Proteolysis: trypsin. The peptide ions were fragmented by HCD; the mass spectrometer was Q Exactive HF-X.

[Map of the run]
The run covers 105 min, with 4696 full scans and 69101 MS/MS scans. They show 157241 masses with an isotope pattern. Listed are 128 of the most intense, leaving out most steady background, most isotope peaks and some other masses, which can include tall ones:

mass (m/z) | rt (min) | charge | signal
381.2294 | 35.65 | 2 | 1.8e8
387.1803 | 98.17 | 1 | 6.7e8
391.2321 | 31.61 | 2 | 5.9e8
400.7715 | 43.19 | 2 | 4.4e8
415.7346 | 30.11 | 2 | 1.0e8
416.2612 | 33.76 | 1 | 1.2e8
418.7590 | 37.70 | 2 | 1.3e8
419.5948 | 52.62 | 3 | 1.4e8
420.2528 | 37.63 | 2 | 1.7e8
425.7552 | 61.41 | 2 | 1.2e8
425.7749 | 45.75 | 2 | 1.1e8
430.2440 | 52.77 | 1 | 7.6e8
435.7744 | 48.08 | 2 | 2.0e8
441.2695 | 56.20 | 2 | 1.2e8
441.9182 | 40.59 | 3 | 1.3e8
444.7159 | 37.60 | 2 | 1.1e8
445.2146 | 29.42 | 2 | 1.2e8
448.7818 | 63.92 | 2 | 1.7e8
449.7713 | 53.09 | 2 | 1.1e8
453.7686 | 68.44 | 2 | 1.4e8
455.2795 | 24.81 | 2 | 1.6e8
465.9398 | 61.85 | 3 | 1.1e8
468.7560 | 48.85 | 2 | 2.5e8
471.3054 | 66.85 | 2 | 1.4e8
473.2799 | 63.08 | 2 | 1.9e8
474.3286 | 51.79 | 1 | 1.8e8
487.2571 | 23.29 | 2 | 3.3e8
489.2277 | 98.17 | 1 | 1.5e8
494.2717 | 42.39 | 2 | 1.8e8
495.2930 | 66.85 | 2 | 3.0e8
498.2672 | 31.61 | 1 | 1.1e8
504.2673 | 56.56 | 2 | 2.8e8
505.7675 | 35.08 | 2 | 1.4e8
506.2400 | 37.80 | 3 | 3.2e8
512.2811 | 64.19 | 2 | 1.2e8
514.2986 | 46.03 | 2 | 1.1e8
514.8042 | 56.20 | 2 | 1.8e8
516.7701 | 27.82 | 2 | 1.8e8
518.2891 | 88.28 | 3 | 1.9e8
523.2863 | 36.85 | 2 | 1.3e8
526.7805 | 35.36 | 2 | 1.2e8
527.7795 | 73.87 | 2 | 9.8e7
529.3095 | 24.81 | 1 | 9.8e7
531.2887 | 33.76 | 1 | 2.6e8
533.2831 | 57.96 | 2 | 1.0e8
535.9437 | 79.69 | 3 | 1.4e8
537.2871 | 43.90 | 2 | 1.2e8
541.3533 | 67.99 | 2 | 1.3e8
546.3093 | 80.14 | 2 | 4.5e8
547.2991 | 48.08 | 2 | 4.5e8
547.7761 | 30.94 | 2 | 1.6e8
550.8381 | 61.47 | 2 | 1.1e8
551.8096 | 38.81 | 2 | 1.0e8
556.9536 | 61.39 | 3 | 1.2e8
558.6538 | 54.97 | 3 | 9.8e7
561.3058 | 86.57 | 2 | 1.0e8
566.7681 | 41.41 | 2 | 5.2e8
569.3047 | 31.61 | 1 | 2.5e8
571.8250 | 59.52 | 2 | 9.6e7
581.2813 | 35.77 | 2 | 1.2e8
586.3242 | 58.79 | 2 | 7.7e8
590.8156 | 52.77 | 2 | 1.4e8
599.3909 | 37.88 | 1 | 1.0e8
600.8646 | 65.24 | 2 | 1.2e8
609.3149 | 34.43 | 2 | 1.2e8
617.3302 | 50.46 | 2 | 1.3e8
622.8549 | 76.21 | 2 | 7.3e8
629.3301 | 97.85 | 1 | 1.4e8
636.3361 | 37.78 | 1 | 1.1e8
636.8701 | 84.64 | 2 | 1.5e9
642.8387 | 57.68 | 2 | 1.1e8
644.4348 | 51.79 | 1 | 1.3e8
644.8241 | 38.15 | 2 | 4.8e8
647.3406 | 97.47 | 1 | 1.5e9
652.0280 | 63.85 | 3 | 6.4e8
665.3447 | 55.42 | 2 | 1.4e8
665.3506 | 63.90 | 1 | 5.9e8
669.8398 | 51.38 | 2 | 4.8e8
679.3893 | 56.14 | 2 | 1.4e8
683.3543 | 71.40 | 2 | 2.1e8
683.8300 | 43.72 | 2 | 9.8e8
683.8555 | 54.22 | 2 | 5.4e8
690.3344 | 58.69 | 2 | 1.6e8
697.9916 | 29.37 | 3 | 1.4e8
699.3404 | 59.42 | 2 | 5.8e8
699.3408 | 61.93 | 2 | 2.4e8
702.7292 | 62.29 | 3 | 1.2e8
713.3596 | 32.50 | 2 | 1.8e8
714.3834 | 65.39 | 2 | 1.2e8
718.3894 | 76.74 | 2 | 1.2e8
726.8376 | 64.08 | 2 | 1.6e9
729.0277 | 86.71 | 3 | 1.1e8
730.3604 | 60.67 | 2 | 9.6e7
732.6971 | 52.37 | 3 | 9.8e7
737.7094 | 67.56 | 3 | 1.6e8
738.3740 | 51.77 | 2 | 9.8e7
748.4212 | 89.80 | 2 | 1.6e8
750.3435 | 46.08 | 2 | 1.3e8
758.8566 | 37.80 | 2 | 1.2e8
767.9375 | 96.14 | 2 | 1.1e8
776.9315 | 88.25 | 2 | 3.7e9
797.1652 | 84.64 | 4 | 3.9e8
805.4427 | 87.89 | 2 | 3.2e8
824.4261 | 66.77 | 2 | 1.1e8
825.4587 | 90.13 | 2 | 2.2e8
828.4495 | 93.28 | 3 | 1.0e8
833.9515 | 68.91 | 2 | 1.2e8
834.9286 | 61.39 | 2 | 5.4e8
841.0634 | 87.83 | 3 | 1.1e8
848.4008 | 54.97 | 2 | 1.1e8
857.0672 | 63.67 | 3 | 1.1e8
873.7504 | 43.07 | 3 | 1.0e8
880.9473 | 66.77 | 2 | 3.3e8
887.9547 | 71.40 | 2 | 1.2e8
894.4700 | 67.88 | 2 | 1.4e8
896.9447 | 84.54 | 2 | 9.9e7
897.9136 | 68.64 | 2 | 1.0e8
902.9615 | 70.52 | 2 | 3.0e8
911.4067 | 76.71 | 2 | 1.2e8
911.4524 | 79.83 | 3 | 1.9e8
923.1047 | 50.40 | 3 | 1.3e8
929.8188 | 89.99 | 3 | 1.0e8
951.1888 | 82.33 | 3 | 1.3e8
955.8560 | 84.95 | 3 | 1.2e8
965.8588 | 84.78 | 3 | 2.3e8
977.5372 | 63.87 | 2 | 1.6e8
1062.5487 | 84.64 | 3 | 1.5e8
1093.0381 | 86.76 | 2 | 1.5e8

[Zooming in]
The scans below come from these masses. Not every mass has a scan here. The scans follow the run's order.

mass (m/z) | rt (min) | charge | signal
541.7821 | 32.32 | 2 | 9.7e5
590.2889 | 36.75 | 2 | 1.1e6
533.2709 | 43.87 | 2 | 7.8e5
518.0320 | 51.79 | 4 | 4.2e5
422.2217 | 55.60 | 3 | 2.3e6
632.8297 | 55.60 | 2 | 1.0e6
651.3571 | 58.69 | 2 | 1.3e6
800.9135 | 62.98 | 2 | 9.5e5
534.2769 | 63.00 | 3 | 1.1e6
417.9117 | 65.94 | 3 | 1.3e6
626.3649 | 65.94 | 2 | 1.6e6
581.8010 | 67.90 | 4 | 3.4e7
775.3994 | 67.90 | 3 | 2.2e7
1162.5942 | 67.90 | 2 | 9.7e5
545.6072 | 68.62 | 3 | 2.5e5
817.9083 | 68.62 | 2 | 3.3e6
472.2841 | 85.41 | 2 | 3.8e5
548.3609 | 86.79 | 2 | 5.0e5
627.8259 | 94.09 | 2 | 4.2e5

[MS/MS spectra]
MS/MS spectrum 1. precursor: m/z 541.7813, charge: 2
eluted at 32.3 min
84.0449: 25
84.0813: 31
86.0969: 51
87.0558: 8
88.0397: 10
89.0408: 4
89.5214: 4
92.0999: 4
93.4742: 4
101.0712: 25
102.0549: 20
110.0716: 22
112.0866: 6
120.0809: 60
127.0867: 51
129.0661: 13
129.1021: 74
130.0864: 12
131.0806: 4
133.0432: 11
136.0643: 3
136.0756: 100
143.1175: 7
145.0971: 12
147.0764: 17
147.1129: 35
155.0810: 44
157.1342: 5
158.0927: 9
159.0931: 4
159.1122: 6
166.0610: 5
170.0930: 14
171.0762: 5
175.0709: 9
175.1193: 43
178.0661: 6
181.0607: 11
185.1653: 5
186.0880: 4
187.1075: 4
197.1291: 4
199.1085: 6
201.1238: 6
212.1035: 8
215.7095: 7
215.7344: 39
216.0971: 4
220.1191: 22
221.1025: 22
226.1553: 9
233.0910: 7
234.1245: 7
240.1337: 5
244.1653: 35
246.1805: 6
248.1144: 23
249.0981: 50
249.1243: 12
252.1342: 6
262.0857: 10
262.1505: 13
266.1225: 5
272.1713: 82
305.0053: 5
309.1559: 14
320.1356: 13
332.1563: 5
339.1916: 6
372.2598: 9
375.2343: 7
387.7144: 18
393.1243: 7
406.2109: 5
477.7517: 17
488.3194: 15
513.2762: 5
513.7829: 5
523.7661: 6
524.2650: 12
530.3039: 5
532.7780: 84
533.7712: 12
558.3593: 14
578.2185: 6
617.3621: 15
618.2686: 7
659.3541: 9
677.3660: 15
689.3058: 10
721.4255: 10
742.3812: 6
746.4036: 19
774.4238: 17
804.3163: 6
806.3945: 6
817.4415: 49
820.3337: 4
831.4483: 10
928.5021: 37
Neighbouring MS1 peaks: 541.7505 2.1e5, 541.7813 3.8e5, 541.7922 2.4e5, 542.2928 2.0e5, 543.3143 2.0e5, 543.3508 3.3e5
Peptide call: QHAEELLSR (0.99)
Peaks accounted for:
m/z 532.78: precursor-H2O++
m/z 86.10: imm(L/I)
m/z 249.10: b2-NH3+
m/z 817.44: y7+
m/z 175.12: y1+
m/z 84.04: imm(E-H2O)
m/z 101.07: a1+
m/z 248.11: b2-H2O+
m/z 110.07: imm(H)
m/z 102.05: imm(E)
m/z 746.40: y6+
m/z 477.75: y8++
m/z 617.36: y5+
m/z 488.32: y4+
m/z 320.14: b3-NH3+
m/z 262.15: y2+
m/z 158.09: y1-NH3+
m/z 375.23: y3+
m/z 112.09: imm(R-NH3)
m/z 578.22: b5-NH3+
m/z 266.12: b2+

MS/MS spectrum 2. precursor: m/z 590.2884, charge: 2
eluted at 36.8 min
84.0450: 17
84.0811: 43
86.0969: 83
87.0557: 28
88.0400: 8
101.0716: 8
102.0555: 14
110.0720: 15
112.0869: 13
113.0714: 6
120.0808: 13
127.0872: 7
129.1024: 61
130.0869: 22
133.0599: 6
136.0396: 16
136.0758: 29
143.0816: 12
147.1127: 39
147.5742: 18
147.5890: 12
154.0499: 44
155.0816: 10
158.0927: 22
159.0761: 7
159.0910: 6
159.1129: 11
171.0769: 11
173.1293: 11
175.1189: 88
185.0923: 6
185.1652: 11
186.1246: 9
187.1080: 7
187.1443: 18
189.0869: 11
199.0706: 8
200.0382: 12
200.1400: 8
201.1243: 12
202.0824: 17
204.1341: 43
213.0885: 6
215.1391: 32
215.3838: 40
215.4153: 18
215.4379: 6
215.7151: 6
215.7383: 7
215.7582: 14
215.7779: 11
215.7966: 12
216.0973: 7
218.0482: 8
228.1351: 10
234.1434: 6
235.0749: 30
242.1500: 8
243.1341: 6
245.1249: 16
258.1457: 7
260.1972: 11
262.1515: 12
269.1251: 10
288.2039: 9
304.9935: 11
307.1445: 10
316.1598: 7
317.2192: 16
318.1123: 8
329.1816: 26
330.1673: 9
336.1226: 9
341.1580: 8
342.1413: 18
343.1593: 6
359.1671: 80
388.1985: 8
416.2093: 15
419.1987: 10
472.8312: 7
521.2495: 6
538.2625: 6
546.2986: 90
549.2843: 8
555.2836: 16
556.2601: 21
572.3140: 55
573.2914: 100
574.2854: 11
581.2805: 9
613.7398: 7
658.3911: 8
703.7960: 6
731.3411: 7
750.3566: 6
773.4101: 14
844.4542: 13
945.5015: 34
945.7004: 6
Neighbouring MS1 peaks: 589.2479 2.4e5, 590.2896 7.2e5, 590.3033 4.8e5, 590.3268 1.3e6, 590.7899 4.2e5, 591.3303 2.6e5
Peptide call: SM[Oxidation]TADNNLLGK (0.99)
Peaks accounted for:
m/z 86.10: imm(L/I)
m/z 129.10: y1-H2O+
m/z 84.08: imm(K-NH3)
m/z 204.13: y2+
m/z 147.11: y1+
m/z 945.50: y9+
m/z 235.07: b2+
m/z 87.06: imm(N)
m/z 130.09: y1-NH3+
m/z 317.22: y3+
m/z 773.41: y7+
m/z 844.45: y8+
m/z 171.08: b2-CH4SO+
m/z 186.12: y2-H2O+
m/z 581.28: precursor-H2O++
m/z 336.12: b3+
m/z 658.39: y6+
m/z 88.04: imm(D)
m/z 318.11: b3-H2O+
m/z 187.11: y2-NH3+
m/z 538.26: y10-NH3++
m/z 343.16: b4-CH4SO+

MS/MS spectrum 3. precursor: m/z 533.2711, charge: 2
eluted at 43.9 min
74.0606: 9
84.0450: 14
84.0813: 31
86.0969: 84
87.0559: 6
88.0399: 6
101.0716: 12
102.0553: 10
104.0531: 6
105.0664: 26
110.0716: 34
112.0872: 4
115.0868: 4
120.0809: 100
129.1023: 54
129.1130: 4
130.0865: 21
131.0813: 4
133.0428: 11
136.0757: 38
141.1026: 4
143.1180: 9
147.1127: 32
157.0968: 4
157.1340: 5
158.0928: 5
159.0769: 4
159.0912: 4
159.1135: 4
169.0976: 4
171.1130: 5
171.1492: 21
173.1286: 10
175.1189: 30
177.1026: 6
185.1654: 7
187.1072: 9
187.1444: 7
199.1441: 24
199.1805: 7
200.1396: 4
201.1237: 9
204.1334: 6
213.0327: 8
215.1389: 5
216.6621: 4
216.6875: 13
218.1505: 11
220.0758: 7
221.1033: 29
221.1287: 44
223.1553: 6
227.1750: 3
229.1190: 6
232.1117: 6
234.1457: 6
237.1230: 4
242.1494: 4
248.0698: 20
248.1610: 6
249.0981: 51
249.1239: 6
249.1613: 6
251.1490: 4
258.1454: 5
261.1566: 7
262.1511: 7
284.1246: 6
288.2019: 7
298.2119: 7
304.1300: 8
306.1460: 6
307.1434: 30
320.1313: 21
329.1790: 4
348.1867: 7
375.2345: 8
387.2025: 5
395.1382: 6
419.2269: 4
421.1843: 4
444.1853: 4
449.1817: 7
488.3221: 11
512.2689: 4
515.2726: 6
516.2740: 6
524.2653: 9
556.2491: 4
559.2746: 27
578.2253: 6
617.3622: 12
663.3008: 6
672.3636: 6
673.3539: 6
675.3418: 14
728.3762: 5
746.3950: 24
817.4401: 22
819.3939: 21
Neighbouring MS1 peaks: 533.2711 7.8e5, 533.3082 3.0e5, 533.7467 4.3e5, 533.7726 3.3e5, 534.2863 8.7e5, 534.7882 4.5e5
Relative to scan 1, this peptide measures about 17.02 Da lighter. Recurring here: that scan's y1+, y2+, y3+, y4+, y5+ and y7+. Shifted by that mass: that scan's b2+ to 249.10.
Peptide call: [Gln->pyro-Glu]-QHAEELLSR (0.99)
Peaks accounted for:
m/z 86.10: imm(L/I)
m/z 249.10: b2+
m/z 110.07: imm(H)
m/z 175.12: y1+
m/z 221.10: a2+
m/z 817.44: y7+
m/z 320.13: b3+
m/z 84.05: a1+
m/z 101.07: imm(Q)
m/z 617.36: y5+
m/z 488.32: y4+
m/z 102.06: imm(E)
m/z 524.27: precursor-H2O++
m/z 375.23: y3+
m/z 449.18: b4+
m/z 262.15: y2+
m/z 578.23: b5+
m/z 158.09: y1-NH3+
m/z 112.09: imm(R-NH3)
m/z 129.11: imm(R)
m/z 421.18: a4+

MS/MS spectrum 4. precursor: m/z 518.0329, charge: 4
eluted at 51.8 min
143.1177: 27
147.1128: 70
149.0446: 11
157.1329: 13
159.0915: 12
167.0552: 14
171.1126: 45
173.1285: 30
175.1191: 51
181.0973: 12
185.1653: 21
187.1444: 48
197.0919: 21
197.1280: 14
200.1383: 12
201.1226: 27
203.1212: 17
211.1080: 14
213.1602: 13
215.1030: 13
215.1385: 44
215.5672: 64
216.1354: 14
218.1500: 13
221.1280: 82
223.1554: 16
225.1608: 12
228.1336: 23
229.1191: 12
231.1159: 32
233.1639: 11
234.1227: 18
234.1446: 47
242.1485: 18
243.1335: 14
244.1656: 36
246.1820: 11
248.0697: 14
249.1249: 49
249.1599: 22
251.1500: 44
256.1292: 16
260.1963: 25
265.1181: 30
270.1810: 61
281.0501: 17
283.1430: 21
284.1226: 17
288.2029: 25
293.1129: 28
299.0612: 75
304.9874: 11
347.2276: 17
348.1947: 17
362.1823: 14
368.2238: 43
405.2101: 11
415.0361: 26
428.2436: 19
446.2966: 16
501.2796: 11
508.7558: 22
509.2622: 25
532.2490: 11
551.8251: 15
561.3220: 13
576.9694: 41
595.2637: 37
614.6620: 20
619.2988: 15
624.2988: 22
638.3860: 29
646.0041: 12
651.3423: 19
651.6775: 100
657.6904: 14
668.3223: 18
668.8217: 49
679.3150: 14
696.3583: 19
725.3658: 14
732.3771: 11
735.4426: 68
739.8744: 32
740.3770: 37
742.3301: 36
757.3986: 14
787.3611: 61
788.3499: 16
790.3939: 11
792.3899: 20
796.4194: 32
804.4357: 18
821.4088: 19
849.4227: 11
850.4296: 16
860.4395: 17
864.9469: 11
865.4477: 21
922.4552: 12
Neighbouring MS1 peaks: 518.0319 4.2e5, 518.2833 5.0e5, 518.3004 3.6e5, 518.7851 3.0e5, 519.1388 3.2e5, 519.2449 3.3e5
Peptide call: VQLHISC[Carbamidomethyl]EGLKDKDVLSK (0.99)
Peaks accounted for:
m/z 147.11: y1+
m/z 234.14: y2+
m/z 215.14: y4-NH3++
m/z 368.22: y10+++
m/z 576.97: y15+++
m/z 740.38: y13++ isotope
m/z 739.87: y13++
m/z 796.42: y14++
m/z 228.13: b2+
m/z 865.45: y15++ isotope
m/z 614.66: y16+++
m/z 696.36: y12++
m/z 804.44: y7+
m/z 347.23: y3+
m/z 446.30: y4+
m/z 551.83: y10++
m/z 216.14: y2-H2O+
m/z 211.11: b2-NH3+
m/z 561.32: y5+
m/z 200.14: a2+
m/z 864.95: y15++

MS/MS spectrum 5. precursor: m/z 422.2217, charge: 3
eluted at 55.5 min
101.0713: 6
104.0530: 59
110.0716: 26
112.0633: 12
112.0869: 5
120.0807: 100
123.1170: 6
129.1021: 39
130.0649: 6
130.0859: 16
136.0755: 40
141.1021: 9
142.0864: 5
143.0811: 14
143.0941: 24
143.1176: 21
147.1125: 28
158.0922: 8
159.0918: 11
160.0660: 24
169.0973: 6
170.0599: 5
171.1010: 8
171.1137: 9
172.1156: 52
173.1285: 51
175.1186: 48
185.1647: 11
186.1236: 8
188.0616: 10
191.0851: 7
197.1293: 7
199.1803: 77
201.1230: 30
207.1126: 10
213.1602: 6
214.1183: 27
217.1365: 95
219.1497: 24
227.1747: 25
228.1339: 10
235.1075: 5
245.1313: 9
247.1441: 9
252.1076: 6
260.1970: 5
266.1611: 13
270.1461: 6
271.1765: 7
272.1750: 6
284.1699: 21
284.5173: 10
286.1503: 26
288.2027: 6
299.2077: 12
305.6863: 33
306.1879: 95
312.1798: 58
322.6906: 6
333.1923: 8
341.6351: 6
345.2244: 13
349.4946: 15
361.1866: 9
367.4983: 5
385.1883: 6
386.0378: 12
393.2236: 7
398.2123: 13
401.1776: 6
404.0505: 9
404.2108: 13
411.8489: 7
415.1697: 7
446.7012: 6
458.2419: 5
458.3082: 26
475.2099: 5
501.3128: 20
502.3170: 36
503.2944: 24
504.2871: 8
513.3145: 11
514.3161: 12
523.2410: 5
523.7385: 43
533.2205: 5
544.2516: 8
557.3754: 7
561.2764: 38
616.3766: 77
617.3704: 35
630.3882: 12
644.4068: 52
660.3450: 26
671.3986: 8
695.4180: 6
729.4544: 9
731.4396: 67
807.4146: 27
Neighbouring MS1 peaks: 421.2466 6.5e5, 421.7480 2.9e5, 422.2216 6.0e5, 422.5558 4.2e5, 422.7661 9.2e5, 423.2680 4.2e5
Peptide call: MIGGVFVYNHK (0.99)
Peaks accounted for:
m/z 120.08: imm(F)
m/z 217.14: a2+
m/z 104.05: imm(M)
m/z 136.08: imm(Y)
m/z 129.10: y1-H2O+
m/z 561.28: y4+
m/z 147.11: y1+
m/z 214.12: internal-GGV
m/z 807.41: y6+
m/z 660.35: y5+
m/z 110.07: imm(H)
m/z 284.17: y2+
m/z 130.09: y1-NH3+
m/z 398.21: y3+
m/z 266.16: y2-H2O+
m/z 404.21: y6++
m/z 228.13: internal-IGG
m/z 245.13: b2+
m/z 361.19: internal-GGVF
m/z 544.25: y4-NH3+
m/z 415.17: internal-YNH
m/z 458.24: b5+

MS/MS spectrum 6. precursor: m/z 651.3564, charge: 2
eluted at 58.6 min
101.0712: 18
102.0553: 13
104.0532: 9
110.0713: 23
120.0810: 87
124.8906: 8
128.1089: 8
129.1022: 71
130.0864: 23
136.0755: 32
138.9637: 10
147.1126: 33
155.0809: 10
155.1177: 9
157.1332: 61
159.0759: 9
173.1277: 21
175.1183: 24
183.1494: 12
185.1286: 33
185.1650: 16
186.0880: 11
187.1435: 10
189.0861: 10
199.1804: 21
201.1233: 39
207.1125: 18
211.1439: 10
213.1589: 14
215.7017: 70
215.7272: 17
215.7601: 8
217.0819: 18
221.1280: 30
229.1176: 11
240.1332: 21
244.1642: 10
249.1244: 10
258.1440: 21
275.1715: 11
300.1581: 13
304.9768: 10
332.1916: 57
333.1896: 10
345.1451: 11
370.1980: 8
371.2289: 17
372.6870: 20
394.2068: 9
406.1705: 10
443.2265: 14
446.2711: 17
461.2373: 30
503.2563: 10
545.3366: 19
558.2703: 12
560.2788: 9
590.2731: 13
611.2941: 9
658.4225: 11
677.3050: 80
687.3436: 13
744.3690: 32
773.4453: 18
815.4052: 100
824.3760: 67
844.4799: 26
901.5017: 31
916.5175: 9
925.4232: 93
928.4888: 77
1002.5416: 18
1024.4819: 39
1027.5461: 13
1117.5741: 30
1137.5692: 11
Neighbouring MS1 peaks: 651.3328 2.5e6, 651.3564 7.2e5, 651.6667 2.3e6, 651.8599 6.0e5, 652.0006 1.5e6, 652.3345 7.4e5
Peptide call: ALDTGADIVITGR (0.99)
Peaks accounted for:
m/z 157.13: a2+
m/z 185.13: b2+
m/z 901.50: y9+
m/z 1117.57: y11+
m/z 844.48: y8+
m/z 175.12: y1+
m/z 545.34: y5+
m/z 773.45: y7+
m/z 1002.54: y10+
m/z 446.27: y4+
m/z 300.16: b3+
m/z 658.42: y6+
m/z 333.19: y3+

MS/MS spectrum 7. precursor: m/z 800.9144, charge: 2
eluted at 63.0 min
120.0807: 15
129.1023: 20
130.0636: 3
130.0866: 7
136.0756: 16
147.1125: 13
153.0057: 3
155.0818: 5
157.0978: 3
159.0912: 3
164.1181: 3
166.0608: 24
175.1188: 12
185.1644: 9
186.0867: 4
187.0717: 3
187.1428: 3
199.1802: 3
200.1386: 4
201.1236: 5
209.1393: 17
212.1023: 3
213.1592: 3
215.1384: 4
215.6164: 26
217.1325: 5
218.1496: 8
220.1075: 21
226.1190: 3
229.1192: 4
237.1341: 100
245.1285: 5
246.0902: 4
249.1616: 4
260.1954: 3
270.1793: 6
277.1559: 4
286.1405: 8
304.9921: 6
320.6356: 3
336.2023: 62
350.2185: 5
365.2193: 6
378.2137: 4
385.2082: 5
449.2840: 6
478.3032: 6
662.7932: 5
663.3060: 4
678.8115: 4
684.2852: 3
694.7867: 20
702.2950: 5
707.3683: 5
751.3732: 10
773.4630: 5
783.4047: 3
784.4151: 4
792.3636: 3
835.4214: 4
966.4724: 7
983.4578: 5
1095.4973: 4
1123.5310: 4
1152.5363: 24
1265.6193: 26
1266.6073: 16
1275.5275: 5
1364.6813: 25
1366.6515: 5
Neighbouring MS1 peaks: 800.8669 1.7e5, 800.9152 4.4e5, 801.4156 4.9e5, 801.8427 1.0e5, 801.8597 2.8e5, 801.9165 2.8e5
Peptide call: VHVIGEMQNDLFAK (0.99)
Peaks accounted for:
m/z 237.13: b2+
m/z 336.20: b3+
m/z 1265.62: y11+
m/z 1364.68: y12+
m/z 1152.54: y10+
m/z 129.10: y1-H2O+
m/z 209.14: a2+
m/z 120.08: imm(F)
m/z 147.11: y1+
m/z 751.37: y13++
m/z 185.16: internal-VI-CO
m/z 218.15: y2+
m/z 130.09: y1-NH3+
m/z 966.47: y8+
m/z 478.30: y4+
m/z 449.28: b4+
m/z 365.22: y3+
m/z 270.18: internal-VIG
m/z 707.37: y6+
m/z 201.12: y2-NH3+
m/z 1366.65: b12-NH3+
m/z 350.22: internal-HVI
m/z 200.14: y2-H2O+
m/z 229.12: internal-DL
m/z 835.42: y7+
m/z 1123.53: b10+
m/z 1095.50: y9+
m/z 187.07: internal-GE
m/z 213.16: internal-VI

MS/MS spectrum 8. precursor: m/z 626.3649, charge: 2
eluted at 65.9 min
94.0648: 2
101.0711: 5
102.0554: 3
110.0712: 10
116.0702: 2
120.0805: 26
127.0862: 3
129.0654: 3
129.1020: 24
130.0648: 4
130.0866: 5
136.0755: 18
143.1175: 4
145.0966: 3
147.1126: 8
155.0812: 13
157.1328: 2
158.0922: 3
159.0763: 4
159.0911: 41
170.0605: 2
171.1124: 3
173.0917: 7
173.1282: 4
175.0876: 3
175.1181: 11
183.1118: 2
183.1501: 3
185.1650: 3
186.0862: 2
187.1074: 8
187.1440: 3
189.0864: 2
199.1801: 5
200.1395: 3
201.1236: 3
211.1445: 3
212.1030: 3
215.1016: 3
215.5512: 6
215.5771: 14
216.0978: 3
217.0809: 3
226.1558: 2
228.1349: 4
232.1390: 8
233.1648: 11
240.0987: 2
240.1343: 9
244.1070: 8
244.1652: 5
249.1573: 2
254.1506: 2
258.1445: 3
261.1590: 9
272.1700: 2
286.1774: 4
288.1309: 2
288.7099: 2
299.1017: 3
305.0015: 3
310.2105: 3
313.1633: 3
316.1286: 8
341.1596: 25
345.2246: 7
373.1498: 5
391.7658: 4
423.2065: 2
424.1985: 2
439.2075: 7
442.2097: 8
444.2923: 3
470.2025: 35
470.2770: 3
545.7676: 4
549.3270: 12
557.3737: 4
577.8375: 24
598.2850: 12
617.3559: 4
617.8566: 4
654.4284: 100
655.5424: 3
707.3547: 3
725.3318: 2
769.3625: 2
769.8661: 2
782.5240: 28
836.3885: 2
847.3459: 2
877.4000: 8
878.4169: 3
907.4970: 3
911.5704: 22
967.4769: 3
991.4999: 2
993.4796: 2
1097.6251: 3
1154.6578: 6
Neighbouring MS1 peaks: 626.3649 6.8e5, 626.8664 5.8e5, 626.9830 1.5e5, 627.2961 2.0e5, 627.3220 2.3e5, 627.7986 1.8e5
Peptide call: PGWEKPIVIGR (0.99)
Peaks accounted for:
m/z 654.43: y6+
m/z 159.09: imm(W)
m/z 470.20: b4+
m/z 782.52: y7+
m/z 341.16: b3+
m/z 577.84: y10++
m/z 911.57: y8+
m/z 155.08: b2+
m/z 549.33: y9++
m/z 175.12: y1+
m/z 240.13: internal-EK-H2O
m/z 232.14: y2+
m/z 244.11: internal-GW
m/z 316.13: internal-WE
m/z 442.21: a4+
m/z 345.22: y3+
m/z 1154.66: y10+
m/z 373.15: internal-GWE
m/z 143.12: internal-IG-CO
m/z 391.77: y7++
m/z 617.86: precursor-NH3++
m/z 617.36: precursor-H2O++
m/z 557.37: y5+
m/z 310.21: internal-PIV
m/z 258.14: internal-EK
m/z 171.11: internal-IG
m/z 158.09: y1-NH3+
m/z 211.14: internal-PI
m/z 444.29: y4+
m/z 907.50: b8+
m/z 313.16: a3+
m/z 183.15: internal-PI-CO
m/z 102.06: imm(E)
m/z 127.09: a2+
m/z 226.16: internal-KP

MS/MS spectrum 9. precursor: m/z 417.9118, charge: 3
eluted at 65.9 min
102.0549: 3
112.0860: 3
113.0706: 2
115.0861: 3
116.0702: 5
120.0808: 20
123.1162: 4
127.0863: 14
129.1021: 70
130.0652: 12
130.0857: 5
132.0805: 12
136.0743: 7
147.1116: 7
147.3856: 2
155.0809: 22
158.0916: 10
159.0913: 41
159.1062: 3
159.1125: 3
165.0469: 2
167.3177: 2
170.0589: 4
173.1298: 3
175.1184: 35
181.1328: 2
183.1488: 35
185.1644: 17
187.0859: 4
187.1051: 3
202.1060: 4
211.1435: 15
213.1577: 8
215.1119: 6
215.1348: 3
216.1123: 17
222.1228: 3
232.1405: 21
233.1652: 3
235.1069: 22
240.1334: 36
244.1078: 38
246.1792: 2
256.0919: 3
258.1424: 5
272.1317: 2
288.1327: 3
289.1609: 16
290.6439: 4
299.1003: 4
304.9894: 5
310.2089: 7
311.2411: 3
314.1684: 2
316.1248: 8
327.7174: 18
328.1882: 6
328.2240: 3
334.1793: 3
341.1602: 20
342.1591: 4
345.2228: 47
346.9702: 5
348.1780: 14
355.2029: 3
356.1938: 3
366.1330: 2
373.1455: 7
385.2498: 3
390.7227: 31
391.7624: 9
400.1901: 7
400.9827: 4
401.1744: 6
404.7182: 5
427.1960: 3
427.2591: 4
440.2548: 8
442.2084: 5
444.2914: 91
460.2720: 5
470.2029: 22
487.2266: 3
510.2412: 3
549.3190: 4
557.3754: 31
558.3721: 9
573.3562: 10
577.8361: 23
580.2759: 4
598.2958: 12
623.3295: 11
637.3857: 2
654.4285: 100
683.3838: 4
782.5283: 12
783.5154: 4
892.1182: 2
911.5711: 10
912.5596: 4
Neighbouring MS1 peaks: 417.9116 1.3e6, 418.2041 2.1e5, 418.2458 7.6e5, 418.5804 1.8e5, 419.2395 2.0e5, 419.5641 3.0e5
Same neutral mass as scan 8, at another charge and at about the same time. Shared peaks include scan 8's y3+, y4+, y5+, y6+, y7+, y7++, y8+ and y10++.
Peptide call: PGWEKPIVIGR (0.99)
Peaks accounted for:
m/z 654.43: y6+
m/z 444.29: y4+
m/z 345.22: y3+
m/z 159.09: imm(W)
m/z 244.11: internal-GW
m/z 240.13: internal-EK-H2O
m/z 175.12: y1+
m/z 183.15: internal-PI-CO
m/z 557.38: y5+
m/z 577.84: y10++
m/z 470.20: b4+
m/z 155.08: b2+
m/z 232.14: y2+
m/z 341.16: b3+
m/z 327.72: y6++
m/z 216.11: internal-GW-CO
m/z 185.16: internal-IV-CO
m/z 211.14: internal-PI
m/z 348.18: b6++
m/z 127.09: a2+
m/z 782.53: y7+
m/z 598.30: b5+
m/z 158.09: y1-NH3+
m/z 911.57: y8+
m/z 391.76: y7++
m/z 213.16: internal-IV
m/z 310.21: internal-PIV
m/z 215.11: y2-NH3+
m/z 404.72: b7++
m/z 258.14: internal-EK
m/z 442.21: a4+
m/z 290.64: b5-H2O++
m/z 112.09: imm(R-NH3)
m/z 102.05: imm(E)

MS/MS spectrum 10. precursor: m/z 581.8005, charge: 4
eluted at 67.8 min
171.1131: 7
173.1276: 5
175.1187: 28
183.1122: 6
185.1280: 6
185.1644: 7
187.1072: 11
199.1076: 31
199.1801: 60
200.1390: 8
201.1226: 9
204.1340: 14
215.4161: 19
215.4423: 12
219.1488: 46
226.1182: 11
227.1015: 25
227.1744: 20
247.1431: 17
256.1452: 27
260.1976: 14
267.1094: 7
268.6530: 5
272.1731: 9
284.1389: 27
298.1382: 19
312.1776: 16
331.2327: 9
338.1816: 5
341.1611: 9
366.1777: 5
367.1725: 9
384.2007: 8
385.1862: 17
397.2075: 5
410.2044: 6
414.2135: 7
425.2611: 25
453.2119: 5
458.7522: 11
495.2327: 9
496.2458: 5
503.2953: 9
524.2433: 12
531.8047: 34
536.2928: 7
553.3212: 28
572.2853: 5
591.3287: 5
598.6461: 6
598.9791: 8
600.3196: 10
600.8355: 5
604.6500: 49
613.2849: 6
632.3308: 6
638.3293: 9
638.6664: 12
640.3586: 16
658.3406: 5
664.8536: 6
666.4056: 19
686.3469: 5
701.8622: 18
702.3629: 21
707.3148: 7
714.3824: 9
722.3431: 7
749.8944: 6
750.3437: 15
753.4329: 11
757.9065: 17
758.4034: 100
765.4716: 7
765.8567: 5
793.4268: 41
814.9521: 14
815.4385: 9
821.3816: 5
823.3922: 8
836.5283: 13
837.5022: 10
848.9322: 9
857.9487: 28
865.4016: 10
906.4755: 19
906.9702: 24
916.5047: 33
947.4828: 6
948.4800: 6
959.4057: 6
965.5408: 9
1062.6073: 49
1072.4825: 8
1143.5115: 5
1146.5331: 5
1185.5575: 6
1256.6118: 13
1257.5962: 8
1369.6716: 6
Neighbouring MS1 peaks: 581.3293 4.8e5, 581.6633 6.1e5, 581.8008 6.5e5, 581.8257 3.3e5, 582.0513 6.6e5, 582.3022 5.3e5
Peptide call: AGPWTPEASVEHPEAVLQLHR (0.99)
Peaks accounted for:
m/z 604.65: y16+++
m/z 1062.61: y9+
m/z 793.43: y14++
m/z 531.80: y9++
m/z 553.32: y4+
m/z 175.12: y1+
m/z 857.95: y15++
m/z 425.26: y3+
m/z 906.97: y16++ isotope
m/z 906.48: y16++
m/z 298.14: internal-PEA
m/z 666.41: y5+
m/z 385.19: internal-PWT
m/z 757.91: y13++
m/z 312.18: y2+
m/z 638.67: y17+++ isotope
m/z 226.12: b3+
m/z 495.23: b5-H2O+
m/z 848.93: y15-H2O++
m/z 714.38: y12++
m/z 341.16: internal-GPW
m/z 638.33: y17+++
m/z 965.54: y8+
m/z 536.29: y4-NH3+
m/z 765.47: y6+
m/z 948.48: y17-NH3++
m/z 613.28: internal-PEASVE
m/z 664.85: y11++
m/z 397.21: internal-PEAV
m/z 268.65: y4-NH3++
m/z 591.33: y10-H2O++
m/z 366.18: internal-VEH
m/z 453.21: internal-SVEH

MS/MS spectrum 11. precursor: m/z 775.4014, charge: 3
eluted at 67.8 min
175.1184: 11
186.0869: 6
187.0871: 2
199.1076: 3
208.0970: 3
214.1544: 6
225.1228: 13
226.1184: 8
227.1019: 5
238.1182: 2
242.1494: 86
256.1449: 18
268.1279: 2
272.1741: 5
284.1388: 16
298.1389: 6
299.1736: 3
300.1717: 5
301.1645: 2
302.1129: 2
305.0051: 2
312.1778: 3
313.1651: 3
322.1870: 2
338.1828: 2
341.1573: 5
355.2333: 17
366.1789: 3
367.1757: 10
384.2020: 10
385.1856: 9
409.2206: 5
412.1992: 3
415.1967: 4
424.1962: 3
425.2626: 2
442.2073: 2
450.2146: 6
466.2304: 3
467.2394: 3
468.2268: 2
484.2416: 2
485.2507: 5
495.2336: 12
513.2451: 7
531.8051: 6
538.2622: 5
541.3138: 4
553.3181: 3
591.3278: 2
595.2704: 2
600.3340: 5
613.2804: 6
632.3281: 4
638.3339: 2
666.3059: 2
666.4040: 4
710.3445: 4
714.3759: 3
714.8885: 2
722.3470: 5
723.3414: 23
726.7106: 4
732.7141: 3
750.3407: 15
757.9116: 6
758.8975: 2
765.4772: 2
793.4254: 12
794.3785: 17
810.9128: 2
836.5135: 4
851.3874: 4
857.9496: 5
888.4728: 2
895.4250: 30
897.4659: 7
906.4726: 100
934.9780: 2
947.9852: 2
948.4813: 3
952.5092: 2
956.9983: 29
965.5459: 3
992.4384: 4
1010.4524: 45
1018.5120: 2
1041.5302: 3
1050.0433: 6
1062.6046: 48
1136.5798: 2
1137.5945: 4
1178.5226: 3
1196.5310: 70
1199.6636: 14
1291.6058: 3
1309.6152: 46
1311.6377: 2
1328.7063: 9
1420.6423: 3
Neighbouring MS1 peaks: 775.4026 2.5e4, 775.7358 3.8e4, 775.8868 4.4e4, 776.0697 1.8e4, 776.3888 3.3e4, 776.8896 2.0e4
The same neutral mass as scan 10, at another charge and at about the same time. The peaks in common include scan 10's y6+, y8+, y9+, y9++, y13++, y14++, y15++ and y16++.
Peptide call: AGPWTPEASVEHPEAVLQLHR (0.99)
Peaks accounted for:
m/z 906.47: y16++
m/z 1062.60: y9+
m/z 957.00: y17++
m/z 355.23: internal-LQL
m/z 1199.66: y10+
m/z 793.43: y14++
m/z 495.23: b5-H2O+
m/z 175.12: y1+
m/z 367.18: internal-PWT-H2O
m/z 384.20: a4+
m/z 385.19: internal-PWT
m/z 1328.71: y11+
m/z 226.12: b3+
m/z 513.25: b5+
m/z 897.47: y16-H2O++
m/z 1050.04: y18++
m/z 613.28: internal-PEASVE
m/z 531.81: y9++
m/z 757.91: y13++
m/z 298.14: internal-PEA
m/z 857.95: y15++
m/z 485.25: a5+
m/z 600.33: y10++
m/z 836.51: y7+
m/z 666.40: y5+
m/z 965.55: y8+
m/z 948.48: y17-NH3++
m/z 366.18: internal-VEH
m/z 412.20: b4+
m/z 1041.53: y18-NH3++
m/z 553.32: y4+
m/z 312.18: y2+
m/z 732.71: y19+++
m/z 484.24: internal-PEASV
m/z 442.21: internal-GPWT
m/z 425.26: y3+
m/z 591.33: y10-H2O++
m/z 947.99: y17-H2O++
m/z 765.48: y6+

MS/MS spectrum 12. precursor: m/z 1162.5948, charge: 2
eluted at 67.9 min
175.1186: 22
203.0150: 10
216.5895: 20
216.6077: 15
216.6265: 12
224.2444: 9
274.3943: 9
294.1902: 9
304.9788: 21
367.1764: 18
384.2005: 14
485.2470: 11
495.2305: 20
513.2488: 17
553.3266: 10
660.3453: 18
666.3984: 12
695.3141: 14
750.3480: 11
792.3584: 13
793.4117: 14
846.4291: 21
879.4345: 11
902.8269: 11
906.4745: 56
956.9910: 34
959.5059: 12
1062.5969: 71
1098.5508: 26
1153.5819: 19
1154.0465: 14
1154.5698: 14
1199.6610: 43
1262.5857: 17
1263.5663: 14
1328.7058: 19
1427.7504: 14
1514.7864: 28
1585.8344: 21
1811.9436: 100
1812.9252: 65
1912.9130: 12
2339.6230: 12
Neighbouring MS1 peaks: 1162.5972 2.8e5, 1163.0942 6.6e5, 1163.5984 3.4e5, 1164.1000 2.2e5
The same neutral mass as scan 10, at another charge and at about the same time. The peaks in common include scan 10's y1+, y4+, y5+, y9+, y14++ and y16++.
Peptide call: AGPWTPEASVEHPEAVLQLHR (0.99)
Peaks accounted for:
m/z 1811.94: y16+
m/z 1062.60: y9+
m/z 906.47: y16++
m/z 1199.66: y10+
m/z 956.99: y17++
m/z 1514.79: y13+
m/z 1098.55: y19++
m/z 175.12: y1+
m/z 1585.83: y14+
m/z 495.23: b5-H2O+
m/z 1153.58: precursor-H2O++
m/z 1328.71: y11+
m/z 513.25: b5+
m/z 1262.59: b12+
m/z 793.41: y14++
m/z 1427.75: y12+
m/z 792.36: b8-H2O+
m/z 666.40: y5+
m/z 485.25: a5+
m/z 553.33: y4+

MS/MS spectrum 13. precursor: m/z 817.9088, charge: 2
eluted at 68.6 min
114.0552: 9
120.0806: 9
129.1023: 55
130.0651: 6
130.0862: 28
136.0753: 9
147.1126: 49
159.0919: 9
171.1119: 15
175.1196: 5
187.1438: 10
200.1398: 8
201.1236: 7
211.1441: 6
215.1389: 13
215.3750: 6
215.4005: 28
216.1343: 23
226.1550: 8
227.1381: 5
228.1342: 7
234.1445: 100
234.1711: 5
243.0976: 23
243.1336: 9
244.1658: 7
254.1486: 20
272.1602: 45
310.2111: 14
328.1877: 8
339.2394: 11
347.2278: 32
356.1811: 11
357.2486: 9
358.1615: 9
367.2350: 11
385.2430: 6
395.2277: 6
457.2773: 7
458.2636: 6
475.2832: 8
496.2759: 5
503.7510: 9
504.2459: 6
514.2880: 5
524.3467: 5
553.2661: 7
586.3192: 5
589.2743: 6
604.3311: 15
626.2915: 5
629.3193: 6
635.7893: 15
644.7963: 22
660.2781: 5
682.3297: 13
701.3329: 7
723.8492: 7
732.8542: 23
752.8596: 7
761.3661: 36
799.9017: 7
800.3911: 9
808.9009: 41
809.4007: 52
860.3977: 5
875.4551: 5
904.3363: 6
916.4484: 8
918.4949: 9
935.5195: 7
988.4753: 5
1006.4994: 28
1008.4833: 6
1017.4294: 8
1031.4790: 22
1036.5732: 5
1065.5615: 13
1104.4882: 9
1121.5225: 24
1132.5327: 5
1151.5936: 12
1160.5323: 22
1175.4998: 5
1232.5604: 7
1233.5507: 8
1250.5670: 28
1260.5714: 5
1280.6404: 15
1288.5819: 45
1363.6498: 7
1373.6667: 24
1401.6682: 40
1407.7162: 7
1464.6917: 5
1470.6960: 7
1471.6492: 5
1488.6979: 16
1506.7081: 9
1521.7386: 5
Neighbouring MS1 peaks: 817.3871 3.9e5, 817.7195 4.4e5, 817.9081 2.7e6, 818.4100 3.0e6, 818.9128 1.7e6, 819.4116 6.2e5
Peptide call: LGTLEDMRDEQLSK (0.99)
Peaks accounted for:
m/z 234.14: y2+
m/z 129.10: y1-H2O+
m/z 809.40: precursor-NH3++
m/z 147.11: y1+
m/z 272.16: b3+
m/z 1288.58: b11+
m/z 808.90: precursor-H2O++
m/z 1401.67: b12+
m/z 761.37: y13++
m/z 347.23: y3+
m/z 130.09: y1-NH3+
m/z 1006.50: y8+
m/z 1250.57: y10+
m/z 1121.52: y9+
m/z 1373.67: a12+
m/z 732.85: y12++
m/z 216.13: y2-H2O+
m/z 1160.53: b10+
m/z 644.80: b11++
m/z 1031.48: b9+
m/z 254.15: b3-H2O+
m/z 1488.70: b13+
m/z 604.33: y5+
m/z 171.11: b2+
m/z 635.79: b11-H2O++
m/z 682.33: y11++
m/z 215.14: internal-TL
m/z 367.24: b4-H2O+
m/z 187.14: internal-TL-CO
m/z 1104.49: y9-NH3+
m/z 503.75: y8++
m/z 243.13: internal-LE
m/z 358.16: internal-LED
m/z 357.25: a4+
m/z 475.28: y4+
m/z 1233.55: y10-NH3+
m/z 916.45: b8+
m/z 1232.56: y10-H2O+
m/z 1470.70: b13-H2O+
m/z 723.85: y12-H2O++
m/z 244.17: a3+
m/z 1363.65: y11+
m/z 457.28: y4-H2O+
m/z 201.12: internal-LS
m/z 752.86: y13-NH3++
m/z 701.33: b12++
m/z 629.32: b6+
m/z 385.24: b4+
m/z 458.26: y4-NH3+
m/z 1464.69: y12+
m/z 875.46: y7+
m/z 496.28: b5-H2O+
m/z 988.48: y8-H2O+
m/z 586.32: y5-H2O+
m/z 1521.74: y13+
m/z 514.29: b5+
m/z 1132.53: a10+

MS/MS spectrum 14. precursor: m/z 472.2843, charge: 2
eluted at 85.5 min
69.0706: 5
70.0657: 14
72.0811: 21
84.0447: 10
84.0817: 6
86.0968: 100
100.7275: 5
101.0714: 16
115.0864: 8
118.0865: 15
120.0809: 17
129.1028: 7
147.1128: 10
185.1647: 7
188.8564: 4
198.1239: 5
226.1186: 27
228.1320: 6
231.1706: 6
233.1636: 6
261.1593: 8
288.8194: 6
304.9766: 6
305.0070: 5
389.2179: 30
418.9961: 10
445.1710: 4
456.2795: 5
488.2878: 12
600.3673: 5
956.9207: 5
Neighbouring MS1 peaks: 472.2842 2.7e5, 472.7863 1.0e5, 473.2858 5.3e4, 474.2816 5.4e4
Peptide call: IFQVPQIV (0.80)
Peaks accounted for:
m/z 86.10: imm(L/I)
m/z 389.22: b3+
m/z 226.12: internal-PQ
m/z 72.08: imm(V)
m/z 120.08: imm(F)
m/z 101.07: imm(Q)
m/z 118.09: y1+
m/z 70.07: imm(P)
m/z 488.29: b4+
m/z 84.04: imm(Q-NH3)
m/z 261.16: b2+
m/z 231.17: y2+
m/z 233.16: a2+
m/z 228.13: internal-QV
m/z 198.12: internal-PQ-CO
m/z 456.28: y4+

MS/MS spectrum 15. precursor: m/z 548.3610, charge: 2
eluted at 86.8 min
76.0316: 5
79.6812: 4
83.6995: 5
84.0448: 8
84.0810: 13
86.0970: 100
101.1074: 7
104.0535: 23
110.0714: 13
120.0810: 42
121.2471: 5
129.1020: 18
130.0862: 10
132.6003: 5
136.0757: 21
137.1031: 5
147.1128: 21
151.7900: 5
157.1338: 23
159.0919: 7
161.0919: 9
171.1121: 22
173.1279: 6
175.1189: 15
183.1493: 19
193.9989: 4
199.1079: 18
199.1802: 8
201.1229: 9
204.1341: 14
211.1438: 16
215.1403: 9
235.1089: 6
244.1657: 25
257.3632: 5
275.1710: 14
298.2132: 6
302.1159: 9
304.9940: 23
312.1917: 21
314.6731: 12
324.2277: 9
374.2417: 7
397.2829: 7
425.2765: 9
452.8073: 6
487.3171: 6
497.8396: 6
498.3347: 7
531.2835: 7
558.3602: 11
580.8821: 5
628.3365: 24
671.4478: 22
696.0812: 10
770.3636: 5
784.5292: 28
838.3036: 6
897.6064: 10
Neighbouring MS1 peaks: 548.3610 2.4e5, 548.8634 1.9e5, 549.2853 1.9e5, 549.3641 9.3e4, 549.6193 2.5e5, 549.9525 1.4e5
Peptide call: TPILIALVAGK (0.99)
Peaks accounted for:
m/z 86.10: imm(L/I)
m/z 784.53: y8+
m/z 244.17: y5++
m/z 171.11: a2+
m/z 671.45: y7+
m/z 312.19: b3+
m/z 147.11: y1+
m/z 183.15: internal-PI-CO
m/z 199.11: b2+
m/z 129.10: y1-H2O+
m/z 211.14: internal-PI
m/z 204.13: y2+
m/z 275.17: y3+
m/z 84.08: imm(K-NH3)
m/z 558.36: y6+
m/z 897.61: y9+
m/z 130.09: y1-NH3+
m/z 425.28: b4+
m/z 324.23: internal-PIL
m/z 397.28: a4+
m/z 374.24: y4+
m/z 101.11: imm(K)
m/z 298.21: internal-LIA
m/z 497.84: y10++

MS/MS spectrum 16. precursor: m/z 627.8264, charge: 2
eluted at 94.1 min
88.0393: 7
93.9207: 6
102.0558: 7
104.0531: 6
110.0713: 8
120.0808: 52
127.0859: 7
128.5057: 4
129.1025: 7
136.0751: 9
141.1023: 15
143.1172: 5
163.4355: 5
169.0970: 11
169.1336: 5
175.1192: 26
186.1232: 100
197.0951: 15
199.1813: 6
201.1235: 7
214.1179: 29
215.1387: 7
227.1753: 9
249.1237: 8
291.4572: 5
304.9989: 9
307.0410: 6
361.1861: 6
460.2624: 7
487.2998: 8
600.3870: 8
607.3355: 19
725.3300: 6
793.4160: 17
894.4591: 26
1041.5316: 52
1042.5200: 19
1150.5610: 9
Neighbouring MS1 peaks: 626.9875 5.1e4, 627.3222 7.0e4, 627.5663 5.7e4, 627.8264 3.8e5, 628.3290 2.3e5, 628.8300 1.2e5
Peptide call: NVFTWFWVR (0.99)
Peaks accounted for:
m/z 186.12: a2+
m/z 1041.53: y7+
m/z 120.08: imm(F)
m/z 214.12: b2+
m/z 894.46: y6+
m/z 175.12: y1+
m/z 607.34: y4+
m/z 793.42: y5+
m/z 197.10: b2-NH3+
m/z 249.12: internal-FT
m/z 460.26: y3+
m/z 361.19: b3+

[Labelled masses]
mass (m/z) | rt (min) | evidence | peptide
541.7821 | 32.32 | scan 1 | QHAEELLSR
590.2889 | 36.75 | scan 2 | SM[Oxidation]TADNNLLGK
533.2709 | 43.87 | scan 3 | [Gln->pyro-Glu]-QHAEELLSR
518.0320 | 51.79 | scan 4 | VQLHISC[Carbamidomethyl]EGLKDKDVLSK
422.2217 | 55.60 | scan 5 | MIGGVFVYNHK
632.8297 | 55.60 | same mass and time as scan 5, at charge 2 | MIGGVFVYNHK
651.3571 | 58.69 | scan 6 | ALDTGADIVITGR
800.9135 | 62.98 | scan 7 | VHVIGEMQNDLFAK
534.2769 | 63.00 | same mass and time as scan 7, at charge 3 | VHVIGEMQNDLFAK
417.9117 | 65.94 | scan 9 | PGWEKPIVIGR
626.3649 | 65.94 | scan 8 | PGWEKPIVIGR
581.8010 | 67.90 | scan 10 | AGPWTPEASVEHPEAVLQLHR
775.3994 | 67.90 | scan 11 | AGPWTPEASVEHPEAVLQLHR
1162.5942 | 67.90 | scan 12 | AGPWTPEASVEHPEAVLQLHR
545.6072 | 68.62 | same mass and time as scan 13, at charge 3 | LGTLEDMRDEQLSK
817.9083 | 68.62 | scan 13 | LGTLEDMRDEQLSK
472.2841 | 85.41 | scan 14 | IFQVPQIV (uncertain)
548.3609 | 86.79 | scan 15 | TPILIALVAGK
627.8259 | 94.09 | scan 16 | NVFTWFWVR